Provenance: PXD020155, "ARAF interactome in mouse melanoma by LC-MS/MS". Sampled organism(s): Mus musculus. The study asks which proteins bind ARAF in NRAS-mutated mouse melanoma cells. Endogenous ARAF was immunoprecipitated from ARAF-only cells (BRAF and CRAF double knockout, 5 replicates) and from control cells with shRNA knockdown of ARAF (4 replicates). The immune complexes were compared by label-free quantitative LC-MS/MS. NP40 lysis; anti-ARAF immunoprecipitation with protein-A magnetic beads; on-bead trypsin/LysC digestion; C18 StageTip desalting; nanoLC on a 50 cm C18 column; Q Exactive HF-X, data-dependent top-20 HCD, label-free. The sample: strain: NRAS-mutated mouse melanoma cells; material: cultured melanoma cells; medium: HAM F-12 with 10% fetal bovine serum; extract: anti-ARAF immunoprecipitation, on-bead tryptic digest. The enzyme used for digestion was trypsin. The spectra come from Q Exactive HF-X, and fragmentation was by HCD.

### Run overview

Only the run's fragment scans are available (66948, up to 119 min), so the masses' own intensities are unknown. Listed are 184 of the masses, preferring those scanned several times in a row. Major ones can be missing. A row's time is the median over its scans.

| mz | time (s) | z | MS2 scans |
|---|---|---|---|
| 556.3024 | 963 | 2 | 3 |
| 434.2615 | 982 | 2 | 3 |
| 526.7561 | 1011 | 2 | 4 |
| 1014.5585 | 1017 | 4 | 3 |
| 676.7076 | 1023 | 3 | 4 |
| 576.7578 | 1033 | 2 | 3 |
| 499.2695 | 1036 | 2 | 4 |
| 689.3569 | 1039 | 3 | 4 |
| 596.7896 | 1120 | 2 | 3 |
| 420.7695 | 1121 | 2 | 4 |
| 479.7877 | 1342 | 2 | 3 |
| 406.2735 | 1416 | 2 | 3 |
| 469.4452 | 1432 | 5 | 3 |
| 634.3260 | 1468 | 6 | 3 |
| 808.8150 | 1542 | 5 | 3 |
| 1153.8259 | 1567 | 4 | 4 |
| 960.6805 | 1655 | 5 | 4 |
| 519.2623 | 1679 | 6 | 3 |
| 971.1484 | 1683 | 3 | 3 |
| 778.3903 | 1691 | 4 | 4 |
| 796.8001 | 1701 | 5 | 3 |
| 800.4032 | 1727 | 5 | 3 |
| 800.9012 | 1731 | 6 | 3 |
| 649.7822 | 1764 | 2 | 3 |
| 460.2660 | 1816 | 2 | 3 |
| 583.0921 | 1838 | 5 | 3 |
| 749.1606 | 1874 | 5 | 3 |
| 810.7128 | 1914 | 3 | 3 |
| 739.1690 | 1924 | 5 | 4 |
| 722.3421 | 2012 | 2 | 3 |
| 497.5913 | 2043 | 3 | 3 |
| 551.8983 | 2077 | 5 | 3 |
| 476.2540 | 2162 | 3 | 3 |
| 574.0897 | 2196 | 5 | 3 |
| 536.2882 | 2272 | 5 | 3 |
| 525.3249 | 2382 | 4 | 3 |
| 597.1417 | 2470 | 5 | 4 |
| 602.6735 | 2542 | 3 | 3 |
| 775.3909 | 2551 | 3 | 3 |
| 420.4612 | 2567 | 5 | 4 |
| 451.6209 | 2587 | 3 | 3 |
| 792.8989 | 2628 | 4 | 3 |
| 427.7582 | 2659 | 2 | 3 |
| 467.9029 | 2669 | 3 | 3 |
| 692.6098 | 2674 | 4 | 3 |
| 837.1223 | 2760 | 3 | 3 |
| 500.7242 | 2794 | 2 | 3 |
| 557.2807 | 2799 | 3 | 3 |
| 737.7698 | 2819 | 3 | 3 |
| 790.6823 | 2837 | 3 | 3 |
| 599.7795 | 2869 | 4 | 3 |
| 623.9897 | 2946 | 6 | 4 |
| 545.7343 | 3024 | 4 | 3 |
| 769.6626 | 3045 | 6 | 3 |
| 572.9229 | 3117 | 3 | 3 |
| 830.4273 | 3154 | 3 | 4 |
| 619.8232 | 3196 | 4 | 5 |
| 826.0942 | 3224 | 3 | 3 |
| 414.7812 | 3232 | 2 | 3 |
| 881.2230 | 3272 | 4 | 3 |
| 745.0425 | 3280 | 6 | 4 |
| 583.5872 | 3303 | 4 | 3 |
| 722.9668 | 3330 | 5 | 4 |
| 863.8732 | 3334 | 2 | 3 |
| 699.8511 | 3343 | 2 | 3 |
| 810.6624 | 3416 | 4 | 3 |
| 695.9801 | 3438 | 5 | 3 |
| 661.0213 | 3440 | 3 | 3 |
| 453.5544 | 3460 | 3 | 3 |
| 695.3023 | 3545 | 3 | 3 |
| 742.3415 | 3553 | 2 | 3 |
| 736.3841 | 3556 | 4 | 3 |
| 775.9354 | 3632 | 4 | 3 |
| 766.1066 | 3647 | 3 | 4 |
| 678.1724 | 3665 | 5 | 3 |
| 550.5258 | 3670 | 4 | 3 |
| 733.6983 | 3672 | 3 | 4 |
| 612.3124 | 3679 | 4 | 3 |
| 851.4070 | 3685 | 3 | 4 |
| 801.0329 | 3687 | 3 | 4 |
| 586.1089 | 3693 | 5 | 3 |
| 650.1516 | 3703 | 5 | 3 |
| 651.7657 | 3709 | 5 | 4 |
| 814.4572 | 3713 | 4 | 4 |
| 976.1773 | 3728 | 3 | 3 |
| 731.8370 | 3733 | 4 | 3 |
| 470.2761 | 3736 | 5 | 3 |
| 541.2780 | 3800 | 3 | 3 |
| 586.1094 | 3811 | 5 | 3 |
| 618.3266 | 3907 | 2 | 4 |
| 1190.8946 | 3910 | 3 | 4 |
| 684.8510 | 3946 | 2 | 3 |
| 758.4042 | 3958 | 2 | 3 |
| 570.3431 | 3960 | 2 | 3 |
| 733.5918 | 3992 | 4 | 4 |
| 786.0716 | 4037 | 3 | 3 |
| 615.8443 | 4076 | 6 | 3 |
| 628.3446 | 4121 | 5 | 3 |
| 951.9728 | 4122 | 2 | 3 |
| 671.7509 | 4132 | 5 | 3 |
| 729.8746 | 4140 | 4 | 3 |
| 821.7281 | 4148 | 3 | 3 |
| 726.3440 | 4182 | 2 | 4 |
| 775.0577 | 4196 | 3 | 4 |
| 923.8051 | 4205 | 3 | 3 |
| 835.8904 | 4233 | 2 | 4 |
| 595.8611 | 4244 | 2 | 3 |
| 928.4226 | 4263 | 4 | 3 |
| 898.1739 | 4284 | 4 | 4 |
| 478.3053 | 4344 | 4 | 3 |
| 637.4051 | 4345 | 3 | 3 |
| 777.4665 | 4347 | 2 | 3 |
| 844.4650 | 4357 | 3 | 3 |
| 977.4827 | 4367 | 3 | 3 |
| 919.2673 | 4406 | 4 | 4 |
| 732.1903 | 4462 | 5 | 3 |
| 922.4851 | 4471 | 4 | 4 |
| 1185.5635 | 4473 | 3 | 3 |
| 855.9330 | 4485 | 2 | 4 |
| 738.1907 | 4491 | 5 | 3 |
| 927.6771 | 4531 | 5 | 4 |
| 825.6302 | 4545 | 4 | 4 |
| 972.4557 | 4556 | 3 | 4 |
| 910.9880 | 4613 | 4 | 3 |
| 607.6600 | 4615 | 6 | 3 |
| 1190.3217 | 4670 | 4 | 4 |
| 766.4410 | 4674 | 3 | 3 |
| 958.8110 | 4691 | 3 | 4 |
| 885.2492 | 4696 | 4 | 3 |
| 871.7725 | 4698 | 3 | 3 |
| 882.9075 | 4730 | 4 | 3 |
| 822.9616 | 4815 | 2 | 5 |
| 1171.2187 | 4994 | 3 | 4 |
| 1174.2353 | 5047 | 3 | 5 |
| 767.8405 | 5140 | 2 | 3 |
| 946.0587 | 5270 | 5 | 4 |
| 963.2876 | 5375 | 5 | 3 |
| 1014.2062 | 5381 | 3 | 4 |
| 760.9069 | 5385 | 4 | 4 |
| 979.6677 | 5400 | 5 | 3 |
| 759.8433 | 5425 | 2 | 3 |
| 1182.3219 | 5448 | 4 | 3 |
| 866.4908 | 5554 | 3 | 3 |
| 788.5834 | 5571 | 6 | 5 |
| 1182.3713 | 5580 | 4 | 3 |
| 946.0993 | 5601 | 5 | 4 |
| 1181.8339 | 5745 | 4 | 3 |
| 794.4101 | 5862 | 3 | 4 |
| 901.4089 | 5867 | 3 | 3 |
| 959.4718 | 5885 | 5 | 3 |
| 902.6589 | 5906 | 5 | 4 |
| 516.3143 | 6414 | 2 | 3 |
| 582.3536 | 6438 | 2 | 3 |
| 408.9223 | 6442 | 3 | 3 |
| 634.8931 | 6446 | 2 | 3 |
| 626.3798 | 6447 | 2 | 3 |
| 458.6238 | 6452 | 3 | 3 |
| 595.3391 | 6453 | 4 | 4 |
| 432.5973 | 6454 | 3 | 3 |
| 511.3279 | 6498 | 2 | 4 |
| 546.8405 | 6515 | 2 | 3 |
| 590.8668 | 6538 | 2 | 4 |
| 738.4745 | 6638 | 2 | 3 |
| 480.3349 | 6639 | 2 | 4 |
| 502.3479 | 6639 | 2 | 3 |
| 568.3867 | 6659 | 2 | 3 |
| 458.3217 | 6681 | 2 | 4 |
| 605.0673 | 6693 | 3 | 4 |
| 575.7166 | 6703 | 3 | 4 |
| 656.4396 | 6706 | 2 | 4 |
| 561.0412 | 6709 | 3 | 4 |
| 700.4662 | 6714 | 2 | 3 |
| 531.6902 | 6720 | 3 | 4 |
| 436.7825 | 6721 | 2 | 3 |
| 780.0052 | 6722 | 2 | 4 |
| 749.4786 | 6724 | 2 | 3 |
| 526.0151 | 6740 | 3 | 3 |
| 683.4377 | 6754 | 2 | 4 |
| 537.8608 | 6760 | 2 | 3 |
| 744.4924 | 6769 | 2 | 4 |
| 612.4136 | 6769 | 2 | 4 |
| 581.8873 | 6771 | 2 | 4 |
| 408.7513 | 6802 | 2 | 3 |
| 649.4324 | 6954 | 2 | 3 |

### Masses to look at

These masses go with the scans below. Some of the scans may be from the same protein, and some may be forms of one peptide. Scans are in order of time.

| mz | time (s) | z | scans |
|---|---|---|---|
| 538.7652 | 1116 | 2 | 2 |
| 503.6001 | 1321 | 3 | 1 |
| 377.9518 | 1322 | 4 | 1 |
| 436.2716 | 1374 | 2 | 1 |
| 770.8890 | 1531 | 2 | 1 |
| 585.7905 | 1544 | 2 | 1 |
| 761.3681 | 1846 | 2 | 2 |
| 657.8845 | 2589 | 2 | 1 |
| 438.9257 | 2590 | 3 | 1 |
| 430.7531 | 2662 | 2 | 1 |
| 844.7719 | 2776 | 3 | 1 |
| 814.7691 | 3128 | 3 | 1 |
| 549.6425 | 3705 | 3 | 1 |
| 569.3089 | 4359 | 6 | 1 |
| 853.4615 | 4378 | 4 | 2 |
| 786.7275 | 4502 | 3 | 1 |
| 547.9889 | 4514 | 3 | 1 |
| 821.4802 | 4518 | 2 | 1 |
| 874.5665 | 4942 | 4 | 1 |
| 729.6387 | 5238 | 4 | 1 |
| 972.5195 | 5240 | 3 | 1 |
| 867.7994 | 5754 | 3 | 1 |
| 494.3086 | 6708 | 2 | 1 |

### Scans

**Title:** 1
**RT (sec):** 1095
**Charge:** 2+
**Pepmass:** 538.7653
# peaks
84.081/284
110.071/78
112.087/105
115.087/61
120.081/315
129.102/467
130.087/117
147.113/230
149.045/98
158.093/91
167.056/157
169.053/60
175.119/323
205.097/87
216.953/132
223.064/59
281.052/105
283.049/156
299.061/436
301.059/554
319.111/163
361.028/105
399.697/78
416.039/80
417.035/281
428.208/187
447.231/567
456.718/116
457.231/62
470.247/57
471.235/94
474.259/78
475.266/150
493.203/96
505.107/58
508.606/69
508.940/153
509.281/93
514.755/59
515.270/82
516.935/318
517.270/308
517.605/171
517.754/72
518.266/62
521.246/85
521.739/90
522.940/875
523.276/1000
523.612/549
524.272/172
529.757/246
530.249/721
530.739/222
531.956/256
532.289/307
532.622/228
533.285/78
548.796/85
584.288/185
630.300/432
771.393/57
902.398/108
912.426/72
Peaks accounted for: 175.119 (y1 +R) | 447.231 (y4 +QGS) | 205.097 (b2 +FG) | 515.270 (b5 +GPR) | 630.300 (b6 +D) | 158.093 (y1-17) | 399.697 (y7-17^2+) | 428.208 (y8-17^2+) | 912.426 (y9-17) | 456.718 (y9-17^2+) | 529.757 (prec-18^2+) | 530.249 (prec-17^2+) | 112.087 (Imm-R-17) | 120.081 (Imm-F)
First choice: FGGPRDQGSR
Probability: 0.90
Next best: none
Protein: RNA-binding protein FUS (Fus, P56959)

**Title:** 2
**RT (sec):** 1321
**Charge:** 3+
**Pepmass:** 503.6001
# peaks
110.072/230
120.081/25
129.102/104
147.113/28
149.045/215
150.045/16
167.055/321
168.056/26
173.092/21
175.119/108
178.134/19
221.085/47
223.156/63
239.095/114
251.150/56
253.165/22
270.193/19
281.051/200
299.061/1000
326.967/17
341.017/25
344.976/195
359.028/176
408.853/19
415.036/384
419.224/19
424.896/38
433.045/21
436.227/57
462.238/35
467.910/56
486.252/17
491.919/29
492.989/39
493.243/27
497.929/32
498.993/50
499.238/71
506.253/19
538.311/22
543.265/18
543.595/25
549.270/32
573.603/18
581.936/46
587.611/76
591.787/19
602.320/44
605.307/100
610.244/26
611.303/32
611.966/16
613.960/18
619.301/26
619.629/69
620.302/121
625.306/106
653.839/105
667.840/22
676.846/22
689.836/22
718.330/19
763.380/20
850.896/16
Peaks accounted for: 175.119 (y1 +R) | 718.330 (y8) | 543.265 (y12^2+) | 591.787 (y13^2+ +P) | 620.302 (y14^2+ +G) | 270.193 (b2 +LR) | 538.311 (b6) | 602.320 (b14^2+) | 667.840 (b15^2+ +M) | 611.303 (y14-18^2+) | 689.836 (y15-17^2+) | 253.165 (b2-17) | 497.929 (prec-17^3+)
First choice: LRGPGGPRGGPSGGMR
Probability: 0.90
Next best: none
Protein: Ras GTPase-activating protein-binding protein 1 (G3bp1, P97855)

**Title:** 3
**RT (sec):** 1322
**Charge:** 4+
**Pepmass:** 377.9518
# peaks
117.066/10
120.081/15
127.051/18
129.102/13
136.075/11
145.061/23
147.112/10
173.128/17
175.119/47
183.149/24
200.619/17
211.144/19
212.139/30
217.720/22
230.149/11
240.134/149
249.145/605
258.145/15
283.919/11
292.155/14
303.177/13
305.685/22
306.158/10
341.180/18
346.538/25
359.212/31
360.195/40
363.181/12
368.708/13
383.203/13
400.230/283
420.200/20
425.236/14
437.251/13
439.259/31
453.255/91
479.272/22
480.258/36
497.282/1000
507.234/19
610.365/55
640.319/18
Peaks accounted for: 175.119 (y1 +R) | 306.158 (y2 +M) | 363.181 (y3 +G) | 420.200 (y4 +G) | 507.234 (y5 +S) | 453.255 (b10^2+)
First choice: LRGPGGPRGGPSGGMR
Probability: 0.90
Next best: none
Protein: Ras GTPase-activating protein-binding protein 1 (G3bp1, P97855)
Another precursor seems to contribute: GSLPPQR [z=2] - 145.061 (b2) | 258.145 (b3) | 303.177 (y2) | 400.230 (y3) | 497.282 (y4) | 610.365 (y5)

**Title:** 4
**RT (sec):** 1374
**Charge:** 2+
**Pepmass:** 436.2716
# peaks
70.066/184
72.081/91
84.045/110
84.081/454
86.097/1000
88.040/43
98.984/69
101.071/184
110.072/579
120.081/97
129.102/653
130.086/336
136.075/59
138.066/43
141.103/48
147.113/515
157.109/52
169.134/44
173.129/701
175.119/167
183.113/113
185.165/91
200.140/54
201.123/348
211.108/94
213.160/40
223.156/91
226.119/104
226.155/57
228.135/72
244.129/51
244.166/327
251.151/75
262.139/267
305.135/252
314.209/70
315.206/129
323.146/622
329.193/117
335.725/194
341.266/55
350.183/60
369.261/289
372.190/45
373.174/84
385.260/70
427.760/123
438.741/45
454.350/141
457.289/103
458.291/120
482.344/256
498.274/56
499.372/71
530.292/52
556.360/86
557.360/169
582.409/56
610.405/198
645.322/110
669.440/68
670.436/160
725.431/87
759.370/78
Peaks accounted for: 147.113 (y1 +K) | 262.139 (y2 +D) | 369.261 (b3 +RLV) | 482.344 (b4 +I) | 610.405 (b5 +Q) | 725.431 (b6 +D) | 129.102 (y1-18) | 130.086 (y1-17) | 244.129 (y2-18) | 372.190 (y3-18) | 373.174 (y3-17) | 341.266 (a3) | 454.350 (a4) | 582.409 (a5) | 427.760 (prec-17^2+) | 72.081 (Imm-V) | 84.045 (Imm-Q-17) | 84.081 (Imm-K-17) | 86.097 (Imm-L/I) | 88.040 (Imm-D) | 101.071 (Imm-Q)
First choice: RLVIQDK
Probability: 0.60
Next best: none
Protein: Large ribosomal subunit protein uL18 (Rpl5, P47962), if the peptide is right

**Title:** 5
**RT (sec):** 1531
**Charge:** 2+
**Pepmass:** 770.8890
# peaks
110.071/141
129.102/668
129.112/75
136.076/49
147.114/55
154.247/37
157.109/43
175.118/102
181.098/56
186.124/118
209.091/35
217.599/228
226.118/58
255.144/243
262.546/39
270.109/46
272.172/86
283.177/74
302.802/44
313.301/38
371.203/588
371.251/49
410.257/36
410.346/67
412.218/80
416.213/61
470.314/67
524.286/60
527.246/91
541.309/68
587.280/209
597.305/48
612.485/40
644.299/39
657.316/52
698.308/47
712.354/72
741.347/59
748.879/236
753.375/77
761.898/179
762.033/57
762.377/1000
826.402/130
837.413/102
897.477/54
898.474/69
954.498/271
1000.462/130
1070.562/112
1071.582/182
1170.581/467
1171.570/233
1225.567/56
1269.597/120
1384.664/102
Peaks accounted for: 175.118 (y1 +R) | 272.172 (y2 +P) | 541.309 (y5 +PTA) | 897.477 (y9) | 954.498 (y10 +G) | 1170.581 (y12 +SE) | 1384.664 (y14 +VD) | 371.203 (b3 +RVD) | 587.280 (b5 +SE) | 644.299 (b6 +G) | 741.347 (b7 +P) | 1000.462 (b10 +STA) | 1269.597 (b13 +PTA) | 157.109 (y1-18) | 255.144 (y2-17) | 524.286 (y5-17) | 129.112 (a1) | 762.377 (prec-17^2+)
First choice: RVDSEGPSTAPTAPR
Probability: 0.99
Next best: none
Protein: Multiple myeloma tumor-associated protein 2 homolog (Mmtag2, Q99LX5)

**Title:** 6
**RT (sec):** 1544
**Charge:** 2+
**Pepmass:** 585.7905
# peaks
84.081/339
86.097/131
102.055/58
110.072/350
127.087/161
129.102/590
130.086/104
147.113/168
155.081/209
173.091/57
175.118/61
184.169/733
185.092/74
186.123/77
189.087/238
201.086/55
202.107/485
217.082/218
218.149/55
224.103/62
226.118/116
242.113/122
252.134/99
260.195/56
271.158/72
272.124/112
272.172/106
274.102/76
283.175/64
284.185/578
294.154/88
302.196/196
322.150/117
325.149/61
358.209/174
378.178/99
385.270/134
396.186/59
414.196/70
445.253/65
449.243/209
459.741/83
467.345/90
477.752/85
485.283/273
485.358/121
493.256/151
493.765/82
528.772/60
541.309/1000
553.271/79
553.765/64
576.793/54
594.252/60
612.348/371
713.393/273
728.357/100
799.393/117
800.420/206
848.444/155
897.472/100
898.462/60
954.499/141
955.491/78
Compared with scan 5, the neutral mass is about 370.20 Da lighter. The peaks in common include that scan's y1, y2, y5, y9 and y10. Shifted by that mass: scan 5's b5 to 217.082 (b2 here), b6 to 274.102 (b3 here).
Peaks accounted for: 175.118 (y1 +R) | 272.172 (y2 +P) | 541.309 (y5 +PTA) | 612.348 (y6 +A) | 713.393 (y7 +T) | 800.420 (y8 +S) | 897.472 (y9 +P) | 449.243 (y9^2+) | 954.499 (y10 +G) | 477.752 (y10^2+) | 217.082 (b2 +SE) | 274.102 (b3 +G) | 189.087 (a2) | 224.103 (internal GPS-18) | 242.113 (internal GPS) | 102.055 (Imm-E)
First choice: SEGPSTAPTAPR
Probability: 0.99
Next best: none
Protein: Multiple myeloma tumor-associated protein 2 homolog (Mmtag2, Q99LX5)

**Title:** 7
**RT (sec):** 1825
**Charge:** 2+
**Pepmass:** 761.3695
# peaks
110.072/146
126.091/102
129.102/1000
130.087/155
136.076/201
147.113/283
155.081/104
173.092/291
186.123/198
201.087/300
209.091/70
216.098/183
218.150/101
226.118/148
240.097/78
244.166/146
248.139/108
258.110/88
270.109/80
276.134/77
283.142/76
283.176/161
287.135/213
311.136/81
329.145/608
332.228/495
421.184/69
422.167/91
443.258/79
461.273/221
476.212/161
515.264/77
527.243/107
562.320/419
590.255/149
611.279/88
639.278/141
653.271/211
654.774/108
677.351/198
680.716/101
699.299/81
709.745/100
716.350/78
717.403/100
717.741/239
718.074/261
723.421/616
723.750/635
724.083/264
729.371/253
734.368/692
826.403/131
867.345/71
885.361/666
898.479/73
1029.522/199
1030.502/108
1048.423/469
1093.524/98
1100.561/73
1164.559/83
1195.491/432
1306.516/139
Peaks accounted for: 147.113 (y1 +K) | 244.166 (y2 +P) | 1093.524 (y9) | 1164.559 (y10 +A) | 216.098 (b2 +TN) | 287.135 (b3 +A) | 129.102 (y1-18) | 130.087 (y1-17) | 1029.522 (y9-64) | 1100.561 (y10-64) | 270.109 (b3-17) | 729.371 (prec-64^2+)
First choice: TNAAAM(ox)NMGRPFPK
Probability: 0.70
Next best: TNAAAMNM(ox)GRPFPK [0.15]
The fragments leave the site open.
Protein: La-related protein 4 (Larp4, Q8BWW4)

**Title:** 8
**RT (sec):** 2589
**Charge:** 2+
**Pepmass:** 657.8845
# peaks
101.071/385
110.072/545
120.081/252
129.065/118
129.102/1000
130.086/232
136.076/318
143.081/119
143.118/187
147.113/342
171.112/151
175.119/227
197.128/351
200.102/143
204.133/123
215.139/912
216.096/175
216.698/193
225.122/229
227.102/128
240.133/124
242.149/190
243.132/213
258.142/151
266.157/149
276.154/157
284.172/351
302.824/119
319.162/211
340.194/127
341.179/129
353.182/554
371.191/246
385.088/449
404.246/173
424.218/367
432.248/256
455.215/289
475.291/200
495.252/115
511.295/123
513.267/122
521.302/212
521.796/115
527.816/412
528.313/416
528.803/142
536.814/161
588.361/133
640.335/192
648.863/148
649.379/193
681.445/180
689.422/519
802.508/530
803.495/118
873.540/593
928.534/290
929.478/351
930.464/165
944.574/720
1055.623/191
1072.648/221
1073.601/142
Peaks accounted for: 147.113 (y1 +K) | 276.154 (y2 +E) | 404.246 (y3 +K) | 475.291 (y4 +A) | 588.361 (y5 +L) | 689.422 (y6 +T) | 802.508 (y7 +L) | 873.540 (y8 +A) | 944.574 (y9 +A) | 1072.648 (y10 +Q) | 536.814 (y10^2+) | 243.132 (b2 +EI) | 371.191 (b3 +Q) | 513.267 (b5 +AA) | 129.102 (y1-18) | 130.086 (y1-17) | 258.142 (y2-18) | 1055.623 (y10-17) | 527.816 (y10-18^2+) | 528.313 (y10-17^2+) | 225.122 (b2-18) | 353.182 (b3-18) | 424.218 (b4-18) | 495.252 (b5-18) | 215.139 (a2) | 649.379 (prec-17^2+) | 143.081 (internal AA) | 200.102 (internal QA) | 242.149 (internal IQ) | 101.071 (Imm-Q)
First choice: EIQAALTLAKEK
Probability: 0.99
Next best: none
Protein: 3-hydroxyacyl-CoA dehydrogenase type-2 (Hsd17b10, A2AFQ2)

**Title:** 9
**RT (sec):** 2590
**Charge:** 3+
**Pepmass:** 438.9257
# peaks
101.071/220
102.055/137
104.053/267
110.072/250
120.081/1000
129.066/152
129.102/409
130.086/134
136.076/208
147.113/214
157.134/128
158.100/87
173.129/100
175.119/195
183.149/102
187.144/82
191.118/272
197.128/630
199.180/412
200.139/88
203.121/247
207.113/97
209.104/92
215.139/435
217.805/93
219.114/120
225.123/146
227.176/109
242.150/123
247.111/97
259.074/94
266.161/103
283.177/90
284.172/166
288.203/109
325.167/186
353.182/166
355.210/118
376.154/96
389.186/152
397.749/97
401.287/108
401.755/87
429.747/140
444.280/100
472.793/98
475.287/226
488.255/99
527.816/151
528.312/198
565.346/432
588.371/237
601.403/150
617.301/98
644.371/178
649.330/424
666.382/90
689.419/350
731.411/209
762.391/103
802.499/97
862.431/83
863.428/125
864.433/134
Same neutral mass as scan 8, at another charge and at about the same time. Shared peaks include scan 8's y1, y4, y5, y6 and y7.
Peaks accounted for: 147.113 (y1 +K) | 475.287 (y4 +AKE) | 588.371 (y5 +L) | 689.419 (y6 +T) | 802.499 (y7 +L) | 401.755 (y7^2+) | 472.793 (y9^2+ +AA) | 129.102 (y1-18) | 130.086 (y1-17) | 527.816 (y10-18^2+) | 528.312 (y10-17^2+) | 225.123 (b2-18) | 353.182 (b3-18) | 102.055 (a1) | 215.139 (a2) | 101.071 (Imm-Q)
First choice: EIQAALTLAKEK
Probability: 0.99
Next best: none
Protein: 3-hydroxyacyl-CoA dehydrogenase type-2 (Hsd17b10, A2AFQ2)

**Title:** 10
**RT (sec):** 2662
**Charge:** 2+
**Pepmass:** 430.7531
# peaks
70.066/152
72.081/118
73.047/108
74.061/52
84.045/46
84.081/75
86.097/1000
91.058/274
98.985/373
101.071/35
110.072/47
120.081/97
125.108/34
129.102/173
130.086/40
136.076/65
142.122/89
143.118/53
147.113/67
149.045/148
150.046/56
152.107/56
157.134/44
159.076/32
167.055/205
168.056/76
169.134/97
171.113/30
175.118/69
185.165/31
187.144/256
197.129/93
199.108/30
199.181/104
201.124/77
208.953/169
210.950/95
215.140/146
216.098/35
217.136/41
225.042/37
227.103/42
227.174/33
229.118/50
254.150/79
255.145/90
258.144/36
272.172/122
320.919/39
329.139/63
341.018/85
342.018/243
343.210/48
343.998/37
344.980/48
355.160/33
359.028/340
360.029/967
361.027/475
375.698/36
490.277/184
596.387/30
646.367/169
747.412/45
Peaks accounted for: 175.118 (y1 +R) | 272.172 (y2 +P) | 343.210 (y3 +A) | 490.277 (y4 +F) | 646.367 (y6 +GV) | 747.412 (y7 +T) | 215.140 (b2 +LT) | 255.145 (y2-17) | 197.129 (b2-18) | 254.150 (b3-18) | 187.144 (a2) | 258.144 (internal TGV) | 70.066 (Imm-P) | 72.081 (Imm-V) | 74.061 (Imm-T) | 86.097 (Imm-L/I) | 120.081 (Imm-F)
First choice: LTGVFAPR
Probability: 0.90
Next best: none

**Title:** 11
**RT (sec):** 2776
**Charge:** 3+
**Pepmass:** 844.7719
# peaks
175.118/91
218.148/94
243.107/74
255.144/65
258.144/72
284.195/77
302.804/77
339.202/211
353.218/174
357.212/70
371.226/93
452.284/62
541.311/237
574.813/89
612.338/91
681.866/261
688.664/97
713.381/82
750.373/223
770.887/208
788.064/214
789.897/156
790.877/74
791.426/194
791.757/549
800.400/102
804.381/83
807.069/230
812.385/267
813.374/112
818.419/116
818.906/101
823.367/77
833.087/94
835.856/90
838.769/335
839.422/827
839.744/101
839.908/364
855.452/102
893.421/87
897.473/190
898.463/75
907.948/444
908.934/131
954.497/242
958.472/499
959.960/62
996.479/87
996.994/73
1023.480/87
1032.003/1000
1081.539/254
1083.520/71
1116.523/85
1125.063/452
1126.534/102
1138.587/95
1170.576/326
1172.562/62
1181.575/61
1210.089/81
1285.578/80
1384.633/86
Compared with scan 5, this peptide measures about 991.53 Da heavier. The peaks in common include that scan's y1, y5, y9, y10 and y12.
Peaks accounted for: 175.118 (y1 +R) | 541.311 (y5) | 612.338 (y6 +A) | 713.381 (y7 +T) | 897.473 (y9 +PS) | 954.497 (y10 +G) | 1170.576 (y12 +SE) | 1285.578 (y13 +D) | 770.887 (y15^2+ +RV) | 839.422 (y16^2+ +H) | 907.948 (y17^2+ +H) | 958.472 (y18^2+ +T) | 1032.003 (y19^2+ +F) | 1081.539 (y20^2+ +V) | 1125.063 (y21^2+ +S) | 750.373 (y21^3+) | 788.064 (y22^3+ +L) | 1210.089 (y23^2+ +G) | 807.069 (y23^3+) | 284.195 (b3 +LGL) | 371.226 (b4 +S) | 574.813 (b10^2+) | 681.866 (b12^2+ +VD) | 789.897 (b14^2+ +SE) | 818.419 (b15^2+ +G) | 255.144 (y2-17) | 1023.480 (y19-17^2+) | 1116.523 (y21-17^2+) | 353.218 (b4-18) | 452.284 (b5-18) | 838.769 (prec-18^3+) | 258.144 (internal GLS) | 357.212 (internal GLSV)
First choice: LGLSVFTHHRVDSEGPSTAPTAPR
Probability: 0.99
Next best: none
Protein: Multiple myeloma tumor-associated protein 2 homolog (Mmtag2, Q99LX5)

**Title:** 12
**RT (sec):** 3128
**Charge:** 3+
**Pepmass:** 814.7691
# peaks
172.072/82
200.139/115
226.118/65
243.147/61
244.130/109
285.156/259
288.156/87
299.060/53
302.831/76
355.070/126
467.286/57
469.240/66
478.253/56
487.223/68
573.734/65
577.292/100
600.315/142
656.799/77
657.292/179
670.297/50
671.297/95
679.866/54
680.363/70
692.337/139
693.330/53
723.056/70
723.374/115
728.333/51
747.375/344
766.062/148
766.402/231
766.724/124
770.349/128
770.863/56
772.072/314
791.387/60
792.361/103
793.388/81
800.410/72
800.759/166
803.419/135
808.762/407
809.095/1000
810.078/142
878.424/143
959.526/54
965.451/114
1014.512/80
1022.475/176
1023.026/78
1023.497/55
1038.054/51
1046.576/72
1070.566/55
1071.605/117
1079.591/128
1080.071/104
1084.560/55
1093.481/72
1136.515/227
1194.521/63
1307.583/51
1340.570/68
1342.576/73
Peaks accounted for: 1046.576 (y10) | 679.866 (y13^2+ +PSQ) | 1023.026 (y19^2+) | 172.072 (b2 +NG) | 285.156 (b3 +L) | 1084.560 (b10) | 1014.512 (y19-17^2+) | 1070.566 (y20-18^2+) | 808.762 (prec-18^3+) | 809.095 (prec-17^3+) | 680.363 (y13^2+ isotope)
First choice: NGLIQSLKDDPSQSTNVLGEAKK
Probability: 0.40
Next best: none

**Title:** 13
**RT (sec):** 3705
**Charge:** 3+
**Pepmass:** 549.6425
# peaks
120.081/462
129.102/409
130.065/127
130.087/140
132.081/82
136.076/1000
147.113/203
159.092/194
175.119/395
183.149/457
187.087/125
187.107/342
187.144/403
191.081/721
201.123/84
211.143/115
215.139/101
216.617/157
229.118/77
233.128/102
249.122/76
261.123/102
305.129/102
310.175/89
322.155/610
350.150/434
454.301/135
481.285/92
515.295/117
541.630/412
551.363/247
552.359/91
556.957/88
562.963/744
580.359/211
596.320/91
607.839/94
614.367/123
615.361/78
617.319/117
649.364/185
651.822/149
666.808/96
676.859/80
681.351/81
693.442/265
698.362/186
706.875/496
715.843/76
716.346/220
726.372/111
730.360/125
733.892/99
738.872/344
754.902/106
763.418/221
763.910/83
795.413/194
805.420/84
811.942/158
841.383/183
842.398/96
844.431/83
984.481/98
Peaks accounted for: 147.113 (y1 +K) | 310.175 (y2 +Y) | 726.372 (y6) | 841.383 (y7 +D) | 481.285 (b4) | 580.359 (b5 +V) | 693.442 (b6 +L) | 129.102 (y1-18) | 130.087 (y1-17) | 552.359 (a5) | 136.076 (Imm-Y)
First choice: NPRIVLLDSSLEYK
Probability: 0.99
Next best: none
Protein: T-complex protein 1 subunit gamma (Cct3, P80318)

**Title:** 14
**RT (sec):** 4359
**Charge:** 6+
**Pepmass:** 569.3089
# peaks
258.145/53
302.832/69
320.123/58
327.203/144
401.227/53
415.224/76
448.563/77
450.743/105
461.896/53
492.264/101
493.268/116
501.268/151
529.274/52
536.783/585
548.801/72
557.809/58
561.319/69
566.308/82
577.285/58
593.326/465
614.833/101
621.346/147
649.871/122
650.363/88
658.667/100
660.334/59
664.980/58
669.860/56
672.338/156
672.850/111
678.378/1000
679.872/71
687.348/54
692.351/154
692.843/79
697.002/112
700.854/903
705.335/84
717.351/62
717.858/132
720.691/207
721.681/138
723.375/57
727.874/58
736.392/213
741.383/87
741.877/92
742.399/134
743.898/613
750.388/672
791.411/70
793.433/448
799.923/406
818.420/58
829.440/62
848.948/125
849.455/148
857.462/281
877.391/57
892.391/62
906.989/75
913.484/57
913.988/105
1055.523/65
Peaks accounted for: 493.268 (y8^2+) | 536.783 (y9^2+ +S) | 593.326 (y10^2+ +L) | 649.871 (y11^2+ +L) | 678.378 (y12^2+ +G) | 743.898 (y13^2+ +M) | 793.433 (y14^2+ +V) | 857.462 (y15^2+ +Q) | 906.989 (y16^2+ +V) | 621.346 (b5) | 829.440 (b7 +AH) | 415.224 (b7^2+) | 450.743 (b8^2+ +A) | 501.268 (b9^2+ +T) | 557.809 (b10^2+ +L) | 614.833 (b11^2+ +N) | 672.338 (b12^2+ +D) | 448.563 (b12^3+) | 700.854 (b13^2+ +G) | 750.388 (b14^2+ +V) | 799.923 (b15^2+ +V) | 849.455 (b16^2+ +V) | 913.484 (b17^2+ +Q) | 1055.523 (y9-17) | 669.860 (y12-17^2+) | 848.948 (y15-17^2+) | 492.264 (b9-18^2+) | 548.801 (b10-18^2+) | 741.383 (b14-18^2+) | 741.877 (b14-17^2+) | 791.411 (b15-17^2+) | 566.308 (prec-18^6+) | 327.203 (internal VVQ) | 913.988 (b17^2+ isotope)
First choice: IRHVDAHATLNDGVVVQVMGLLSNNNQALRR
Probability: 0.99
Next best: none
Protein: Ras GTPase-activating protein-binding protein 1 (G3bp1, P97855)

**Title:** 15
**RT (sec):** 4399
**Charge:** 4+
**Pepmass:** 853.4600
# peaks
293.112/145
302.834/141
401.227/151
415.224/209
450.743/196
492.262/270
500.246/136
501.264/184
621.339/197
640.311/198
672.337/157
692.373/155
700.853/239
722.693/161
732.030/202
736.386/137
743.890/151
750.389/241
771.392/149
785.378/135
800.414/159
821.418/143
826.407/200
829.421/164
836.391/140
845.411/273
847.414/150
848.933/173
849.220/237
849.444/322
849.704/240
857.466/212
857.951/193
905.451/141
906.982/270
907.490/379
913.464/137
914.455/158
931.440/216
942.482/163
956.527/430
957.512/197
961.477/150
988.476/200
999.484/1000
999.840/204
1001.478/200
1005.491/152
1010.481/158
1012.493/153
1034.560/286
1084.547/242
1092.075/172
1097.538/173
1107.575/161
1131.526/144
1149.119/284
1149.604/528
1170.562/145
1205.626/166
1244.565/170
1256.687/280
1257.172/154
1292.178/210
The same neutral mass as scan 14, at another charge. Recurring here: that scan's b12^2+, b13^2+, b14^2+, b16^2+, b17^2+, y13^2+, y15^2+ and y16^2+.
Peaks accounted for: 743.890 (y13^2+) | 857.466 (y15^2+ +QV) | 906.982 (y16^2+ +V) | 956.527 (y17^2+ +V) | 1034.560 (y19^2+ +GV) | 1092.075 (y20^2+ +D) | 1149.119 (y21^2+ +N) | 1205.626 (y22^2+ +L) | 621.339 (b5) | 692.373 (b6 +A) | 829.421 (b7 +H) | 415.224 (b7^2+) | 450.743 (b8^2+ +A) | 501.264 (b9^2+ +T) | 672.337 (b12^2+ +LND) | 700.853 (b13^2+ +G) | 750.389 (b14^2+ +V) | 849.444 (b16^2+ +VV) | 913.464 (b17^2+ +Q) | 848.933 (y15-17^2+) | 492.262 (b9-18^2+) | 849.220 (prec-17^4+) | 907.490 (y16^2+ isotope)
First choice: IRHVDAHATLNDGVVVQVMGLLSNNNQALRR
Probability: 0.90
Next best: none
Protein: Ras GTPase-activating protein-binding protein 1 (G3bp1, P97855)

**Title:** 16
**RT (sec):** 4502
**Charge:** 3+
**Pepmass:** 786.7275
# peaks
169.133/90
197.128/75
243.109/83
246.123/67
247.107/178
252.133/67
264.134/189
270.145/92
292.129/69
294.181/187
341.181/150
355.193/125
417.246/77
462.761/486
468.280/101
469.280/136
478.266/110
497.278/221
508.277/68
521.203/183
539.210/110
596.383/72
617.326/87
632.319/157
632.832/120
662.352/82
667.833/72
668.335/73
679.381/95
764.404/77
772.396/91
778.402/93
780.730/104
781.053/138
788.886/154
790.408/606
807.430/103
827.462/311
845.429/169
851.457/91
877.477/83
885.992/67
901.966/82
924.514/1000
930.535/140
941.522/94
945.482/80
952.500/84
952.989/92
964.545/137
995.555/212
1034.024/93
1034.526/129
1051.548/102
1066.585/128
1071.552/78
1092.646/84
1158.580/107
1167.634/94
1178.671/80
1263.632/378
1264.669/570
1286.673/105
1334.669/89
Peaks accounted for: 807.430 (y6) | 1051.548 (y8 +ML) | 1263.632 (y10 +PD) | 632.319 (y10^2+) | 1334.669 (y11 +A) | 667.833 (y11^2+) | 788.886 (y13^2+ +NQ) | 845.429 (y14^2+ +L) | 901.966 (y15^2+ +L) | 952.500 (y16^2+ +T) | 1034.024 (y17^2+ +Y) | 292.129 (b2 +QY) | 790.408 (y6-17) | 1034.526 (y8-17) | 539.210 (b4-17) | 764.404 (b6-18) | 264.134 (a2) | 780.730 (prec-18^3+) | 781.053 (prec-17^3+) | 469.280 (internal LLNQ) | 668.335 (y11^2+ isotope)
First choice: QYYTLLNQAPDMLHRFYGK
Probability: 0.99
Next best: none
Protein: Ras GTPase-activating protein-binding protein 1 (G3bp1, P97855)

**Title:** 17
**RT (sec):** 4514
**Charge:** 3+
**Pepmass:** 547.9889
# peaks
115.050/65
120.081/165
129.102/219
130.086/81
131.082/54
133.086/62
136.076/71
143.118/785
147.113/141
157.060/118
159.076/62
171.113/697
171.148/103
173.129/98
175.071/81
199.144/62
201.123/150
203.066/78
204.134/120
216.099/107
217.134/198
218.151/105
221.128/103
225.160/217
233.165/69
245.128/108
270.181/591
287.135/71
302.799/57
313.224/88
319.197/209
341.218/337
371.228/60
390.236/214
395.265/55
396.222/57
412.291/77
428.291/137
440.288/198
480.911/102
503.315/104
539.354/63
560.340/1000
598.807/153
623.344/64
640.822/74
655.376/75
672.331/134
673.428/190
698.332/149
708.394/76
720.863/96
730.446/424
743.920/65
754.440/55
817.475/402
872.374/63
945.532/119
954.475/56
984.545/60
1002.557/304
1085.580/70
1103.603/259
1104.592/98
Peaks accounted for: 147.113 (y1 +K) | 218.151 (y2 +A) | 319.197 (y3 +T) | 390.236 (y4 +A) | 503.315 (y5 +L) | 560.340 (y6 +G) | 673.428 (y7 +L) | 730.446 (y8 +G) | 817.475 (y9 +S) | 945.532 (y11 +GA) | 1002.557 (y12 +G) | 1103.603 (y13 +T) | 171.113 (b2 +GL) | 270.181 (b3 +V) | 341.218 (b4 +A) | 440.288 (b5 +V) | 539.354 (b6 +V) | 754.440 (b9 +TGG) | 129.102 (y1-18) | 130.086 (y1-17) | 201.123 (y2-17) | 984.545 (y12-18) | 143.118 (a2) | 313.224 (a4) | 412.291 (a5) | 115.050 (internal GG) | 131.082 (internal TG-28) | 159.076 (internal TG) | 171.148 (internal VV-28) | 199.144 (internal VV) | 216.099 (internal TGG) | 287.135 (internal TGGA) | 371.228 (internal AVVT)
First choice: GLVAVVTGGASGLGLATAK
Probability: 0.99
Next best: none
Protein: 3-hydroxyacyl-CoA dehydrogenase type-2 (Hsd17b10, A2AFQ2)

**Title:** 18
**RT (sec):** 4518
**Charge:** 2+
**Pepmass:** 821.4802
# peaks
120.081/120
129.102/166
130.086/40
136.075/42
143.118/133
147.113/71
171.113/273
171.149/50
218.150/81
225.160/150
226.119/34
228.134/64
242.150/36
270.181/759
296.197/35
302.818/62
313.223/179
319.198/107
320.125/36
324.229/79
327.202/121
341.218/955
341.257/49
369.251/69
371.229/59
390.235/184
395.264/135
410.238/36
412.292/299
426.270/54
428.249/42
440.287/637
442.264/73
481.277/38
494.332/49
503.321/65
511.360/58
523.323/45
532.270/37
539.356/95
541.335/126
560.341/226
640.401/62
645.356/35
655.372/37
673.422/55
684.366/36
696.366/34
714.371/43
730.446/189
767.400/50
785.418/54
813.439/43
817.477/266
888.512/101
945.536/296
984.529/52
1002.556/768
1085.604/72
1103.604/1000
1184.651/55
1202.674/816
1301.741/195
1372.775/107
The same neutral mass as scan 17, at another charge and at about the same time. Recurring here: scan 17's y5, y6, y7, y8, y9, y11, y12 and y13.
Peaks accounted for: 147.113 (y1 +K) | 218.150 (y2 +A) | 319.198 (y3 +T) | 390.235 (y4 +A) | 503.321 (y5 +L) | 560.341 (y6 +G) | 673.422 (y7 +L) | 730.446 (y8 +G) | 817.477 (y9 +S) | 888.512 (y10 +A) | 945.536 (y11 +G) | 1002.556 (y12 +G) | 1103.604 (y13 +T) | 1202.674 (y14 +V) | 1301.741 (y15 +V) | 1372.775 (y16 +A) | 171.113 (b2 +GL) | 270.181 (b3 +V) | 341.218 (b4 +A) | 440.287 (b5 +V) | 539.356 (b6 +V) | 640.401 (b7 +T) | 129.102 (y1-18) | 130.086 (y1-17) | 1085.604 (y13-18) | 143.118 (a2) | 313.223 (a4) | 412.292 (a5) | 511.360 (a6) | 228.134 (internal GLG) | 242.150 (internal GLA) | 369.251 (internal VAVV) | 371.229 (internal AVVT)
First choice: GLVAVVTGGASGLGLATAK
Probability: 0.99
Next best: none
Protein: 3-hydroxyacyl-CoA dehydrogenase type-2 (Hsd17b10, A2AFQ2)

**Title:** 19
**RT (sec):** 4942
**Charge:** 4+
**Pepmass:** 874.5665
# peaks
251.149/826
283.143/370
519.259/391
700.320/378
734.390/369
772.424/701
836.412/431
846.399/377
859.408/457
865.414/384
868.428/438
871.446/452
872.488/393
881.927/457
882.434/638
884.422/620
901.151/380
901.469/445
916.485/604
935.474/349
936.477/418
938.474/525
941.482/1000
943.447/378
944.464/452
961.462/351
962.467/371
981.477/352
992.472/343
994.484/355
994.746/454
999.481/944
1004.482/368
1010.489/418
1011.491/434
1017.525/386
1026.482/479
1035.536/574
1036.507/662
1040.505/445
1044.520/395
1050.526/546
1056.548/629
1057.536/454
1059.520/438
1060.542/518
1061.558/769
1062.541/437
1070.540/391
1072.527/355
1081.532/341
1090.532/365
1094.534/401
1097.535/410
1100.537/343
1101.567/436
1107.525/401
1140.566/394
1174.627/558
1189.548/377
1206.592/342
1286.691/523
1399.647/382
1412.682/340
Peaks accounted for: none
First choice: not identified

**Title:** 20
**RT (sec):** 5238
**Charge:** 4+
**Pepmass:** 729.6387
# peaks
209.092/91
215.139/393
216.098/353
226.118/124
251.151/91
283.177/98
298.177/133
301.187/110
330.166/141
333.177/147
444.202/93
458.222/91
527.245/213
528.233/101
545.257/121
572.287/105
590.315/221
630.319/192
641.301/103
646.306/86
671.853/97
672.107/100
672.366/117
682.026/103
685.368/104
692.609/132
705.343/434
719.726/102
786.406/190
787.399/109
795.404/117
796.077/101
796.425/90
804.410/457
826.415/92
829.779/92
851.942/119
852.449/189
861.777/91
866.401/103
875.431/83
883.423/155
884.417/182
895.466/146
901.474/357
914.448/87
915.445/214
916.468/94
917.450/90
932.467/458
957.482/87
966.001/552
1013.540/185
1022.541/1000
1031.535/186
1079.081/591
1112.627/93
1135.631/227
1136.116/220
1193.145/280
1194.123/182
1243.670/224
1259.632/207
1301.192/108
Peaks accounted for: 333.177 (y3 +GEK) | 590.315 (y5 +EK) | 705.343 (y6 +D) | 804.410 (y7 +V) | 932.467 (y8 +Q) | 1031.535 (y9 +V) | 1259.632 (y11 +PM) | 630.319 (y11^2+) | 795.404 (y14^2+ +RSS) | 851.942 (y15^2+ +L) | 901.474 (y16^2+ +V) | 966.001 (y17^2+ +E) | 1022.541 (y18^2+ +L) | 682.026 (y18^3+) | 1079.081 (y19^2+ +I) | 719.726 (y19^3+) | 1135.631 (y20^2+ +L) | 1193.145 (y21^2+ +D) | 1243.670 (y22^2+ +T) | 215.139 (b2 +LT) | 646.306 (b6) | 786.406 (y7-18) | 914.448 (y8-18) | 915.445 (y8-17) | 458.222 (y8-17^2+) | 957.482 (y17-17^2+) | 298.177 (b3-18) | 216.098 (internal TN) | 330.166 (internal TDL) | 852.449 (y15^2+ isotope)
First choice: LTTNTDLILEVLRSSPMVQVDEKGEK
Probability: 0.99
Next best: none
Protein: La-related protein 4 (Larp4, Q8BWW4)

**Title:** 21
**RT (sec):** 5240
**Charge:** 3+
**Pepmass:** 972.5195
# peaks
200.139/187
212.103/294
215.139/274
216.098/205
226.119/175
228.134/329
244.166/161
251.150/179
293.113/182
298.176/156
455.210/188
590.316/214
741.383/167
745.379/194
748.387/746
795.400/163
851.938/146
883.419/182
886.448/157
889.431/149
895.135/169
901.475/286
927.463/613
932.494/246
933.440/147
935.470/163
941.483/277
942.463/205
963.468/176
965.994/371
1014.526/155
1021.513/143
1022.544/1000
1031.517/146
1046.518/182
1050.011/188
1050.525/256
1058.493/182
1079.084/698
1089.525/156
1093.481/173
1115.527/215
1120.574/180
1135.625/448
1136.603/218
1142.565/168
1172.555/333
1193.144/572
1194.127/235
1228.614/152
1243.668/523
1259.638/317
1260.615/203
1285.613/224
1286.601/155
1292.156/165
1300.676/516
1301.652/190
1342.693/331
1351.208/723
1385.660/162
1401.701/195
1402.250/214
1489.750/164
Same neutral mass as scan 20, in a different charge state and at about the same time. The peaks in common include that scan's y15^2+, y16^2+, y17^2+, y18^2+, y19^2+, y20^2+, y21^2+ and y22^2+.
Peaks accounted for: 590.316 (y5) | 1259.638 (y11) | 795.400 (y14^2+ +RSS) | 851.938 (y15^2+ +L) | 901.475 (y16^2+ +V) | 965.994 (y17^2+ +E) | 1022.544 (y18^2+ +L) | 1079.084 (y19^2+ +I) | 1135.625 (y20^2+ +L) | 1193.144 (y21^2+ +D) | 1243.668 (y22^2+ +T) | 1300.676 (y23^2+ +N) | 1351.208 (y24^2+ +T) | 215.139 (b2 +LT) | 1014.526 (y9-17) | 1292.156 (y23-17^2+) | 1342.693 (y24-17^2+) | 298.176 (b3-18) | 741.383 (b7-18) | 200.139 (internal VQ-28) | 216.098 (internal TN) | 228.134 (internal VQ)
First choice: LTTNTDLILEVLRSSPMVQVDEKGEK
Probability: 0.99
Next best: none
Protein: La-related protein 4 (Larp4, Q8BWW4)

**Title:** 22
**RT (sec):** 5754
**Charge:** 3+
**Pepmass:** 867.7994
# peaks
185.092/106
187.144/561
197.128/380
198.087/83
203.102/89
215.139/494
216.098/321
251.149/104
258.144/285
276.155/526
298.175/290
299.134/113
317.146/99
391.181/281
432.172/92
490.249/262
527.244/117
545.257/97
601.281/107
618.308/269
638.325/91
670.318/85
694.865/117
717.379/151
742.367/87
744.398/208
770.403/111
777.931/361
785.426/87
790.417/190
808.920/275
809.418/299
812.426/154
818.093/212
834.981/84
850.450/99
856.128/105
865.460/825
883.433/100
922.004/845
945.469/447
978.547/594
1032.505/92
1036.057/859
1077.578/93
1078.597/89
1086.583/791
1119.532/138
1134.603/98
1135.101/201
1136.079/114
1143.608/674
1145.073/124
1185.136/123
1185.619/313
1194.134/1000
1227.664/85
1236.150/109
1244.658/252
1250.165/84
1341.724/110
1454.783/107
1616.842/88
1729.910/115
Compared with scan 20, the neutral mass is about 314.15 Da lighter. Shared peaks include scan 20's b2. Moved by the same mass, divided by the ion's charge: that scan's y7 to 490.249 (y4 here), y8 to 618.308 (y5 here), y9 to 717.379 (y6 here), y11 to 945.469 (y8 here), y14^2+ to 638.325 (y11^2+ here).
Peaks accounted for: 276.155 (y2 +EK) | 391.181 (y3 +D) | 490.249 (y4 +V) | 618.308 (y5 +Q) | 717.379 (y6 +V) | 945.469 (y8 +PM) | 1032.505 (y9 +S) | 1119.532 (y10 +S) | 638.325 (y11^2+ +R) | 694.865 (y12^2+ +L) | 744.398 (y13^2+ +V) | 1616.842 (y14 +E) | 808.920 (y14^2+) | 1729.910 (y15 +L) | 865.460 (y15^2+) | 922.004 (y16^2+ +I) | 978.547 (y17^2+ +L) | 1036.057 (y18^2+ +D) | 1086.583 (y19^2+ +T) | 1143.608 (y20^2+ +N) | 1194.134 (y21^2+ +T) | 1244.658 (y22^2+ +T) | 215.139 (b2 +LT) | 258.144 (y2-18) | 601.281 (y5-17) | 1077.578 (y19-18^2+) | 1134.603 (y20-18^2+) | 1135.101 (y20-17^2+) | 1185.136 (y21-18^2+) | 1185.619 (y21-17^2+) | 1236.150 (y22-17^2+) | 197.128 (b2-18) | 298.175 (b3-18) | 742.367 (b7-17) | 187.144 (a2) | 185.092 (internal SP) | 198.087 (internal TN-18) | 203.102 (internal TT) | 216.098 (internal TN) | 299.134 (internal TTN-18) | 317.146 (internal TTN) | 432.172 (internal TNTD) | 809.418 (y14^2+ isotope)
First choice: LTTNTDLILEVLRSSPMVQVDEK
Probability: 0.99
Next best: none
Protein: La-related protein 4 (Larp4, Q8BWW4)

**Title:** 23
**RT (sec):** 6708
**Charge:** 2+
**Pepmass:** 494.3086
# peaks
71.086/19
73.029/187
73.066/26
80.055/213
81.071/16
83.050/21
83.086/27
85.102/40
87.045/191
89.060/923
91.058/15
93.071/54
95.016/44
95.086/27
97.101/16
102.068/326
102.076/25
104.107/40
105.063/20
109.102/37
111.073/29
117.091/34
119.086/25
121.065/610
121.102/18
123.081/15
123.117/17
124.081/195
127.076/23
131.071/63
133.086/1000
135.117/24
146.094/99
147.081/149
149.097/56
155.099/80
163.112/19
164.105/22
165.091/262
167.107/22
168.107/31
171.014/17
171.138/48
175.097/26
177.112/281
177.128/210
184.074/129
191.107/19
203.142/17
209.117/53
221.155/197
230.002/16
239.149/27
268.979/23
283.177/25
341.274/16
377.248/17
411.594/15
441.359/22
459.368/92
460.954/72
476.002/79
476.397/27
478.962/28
Peaks accounted for: none
First choice: unidentified

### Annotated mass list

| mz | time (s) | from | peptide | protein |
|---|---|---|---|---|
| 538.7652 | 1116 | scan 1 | FGGPRDQGSR | Fus |
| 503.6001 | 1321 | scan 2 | LRGPGGPRGGPSGGMR | G3bp1 |
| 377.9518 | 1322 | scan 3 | LRGPGGPRGGPSGGMR | G3bp1 |
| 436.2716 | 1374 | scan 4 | RLVIQDK (uncertain) | Rpl5, if the peptide is right |
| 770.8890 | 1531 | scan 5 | RVDSEGPSTAPTAPR | Mmtag2 |
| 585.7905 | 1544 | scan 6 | SEGPSTAPTAPR | Mmtag2 |
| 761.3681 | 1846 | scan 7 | TNAAAM(ox)NMGRPFPK (site uncertain) | Larp4 |
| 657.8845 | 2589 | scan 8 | EIQAALTLAKEK | Hsd17b10 |
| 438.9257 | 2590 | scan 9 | EIQAALTLAKEK | Hsd17b10 |
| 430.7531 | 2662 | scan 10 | LTGVFAPR | - |
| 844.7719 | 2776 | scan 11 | LGLSVFTHHRVDSEGPSTAPTAPR | Mmtag2 |
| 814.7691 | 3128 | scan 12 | NGLIQSLKDDPSQSTNVLGEAKK (only a guess) | - |
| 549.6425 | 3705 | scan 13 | NPRIVLLDSSLEYK | Cct3 |
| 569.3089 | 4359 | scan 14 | IRHVDAHATLNDGVVVQVMGLLSNNNQALRR | G3bp1 |
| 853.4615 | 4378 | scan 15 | IRHVDAHATLNDGVVVQVMGLLSNNNQALRR | G3bp1 |
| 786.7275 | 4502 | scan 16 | QYYTLLNQAPDMLHRFYGK | G3bp1 |
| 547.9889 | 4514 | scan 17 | GLVAVVTGGASGLGLATAK | Hsd17b10 |
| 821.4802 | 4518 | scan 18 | GLVAVVTGGASGLGLATAK | Hsd17b10 |
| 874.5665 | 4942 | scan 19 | unknown | - |
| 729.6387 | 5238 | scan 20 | LTTNTDLILEVLRSSPMVQVDEKGEK | Larp4 |
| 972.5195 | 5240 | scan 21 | LTTNTDLILEVLRSSPMVQVDEKGEK | Larp4 |
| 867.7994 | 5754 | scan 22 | LTTNTDLILEVLRSSPMVQVDEK | Larp4 |
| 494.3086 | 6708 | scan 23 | unknown | - |

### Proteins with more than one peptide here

- Scans 2, 3, 14, 15 and 16: 3 peptides of Ras GTPase-activating protein-binding protein 1 (G3bp1, P97855). These scans cover residues 18-36, 77-107 and 426-441 of its 465 residues.
- Scans 5, 6 and 11: 3 peptides of Multiple myeloma tumor-associated protein 2 homolog (Mmtag2, Q99LX5). These scans cover residues 143-166 of its 260 residues.
- Scans 7, 20, 21 and 22: 3 peptides of La-related protein 4 (Larp4, Q8BWW4). These scans cover residues 162-187 and 354-367 of its 719 residues.
- Scans 8, 9, 17 and 18: 2 peptides of 3-hydroxyacyl-CoA dehydrogenase type-2 (Hsd17b10, A2AFQ2). These scans cover residues 10-28 and 70-81 of its 271 residues.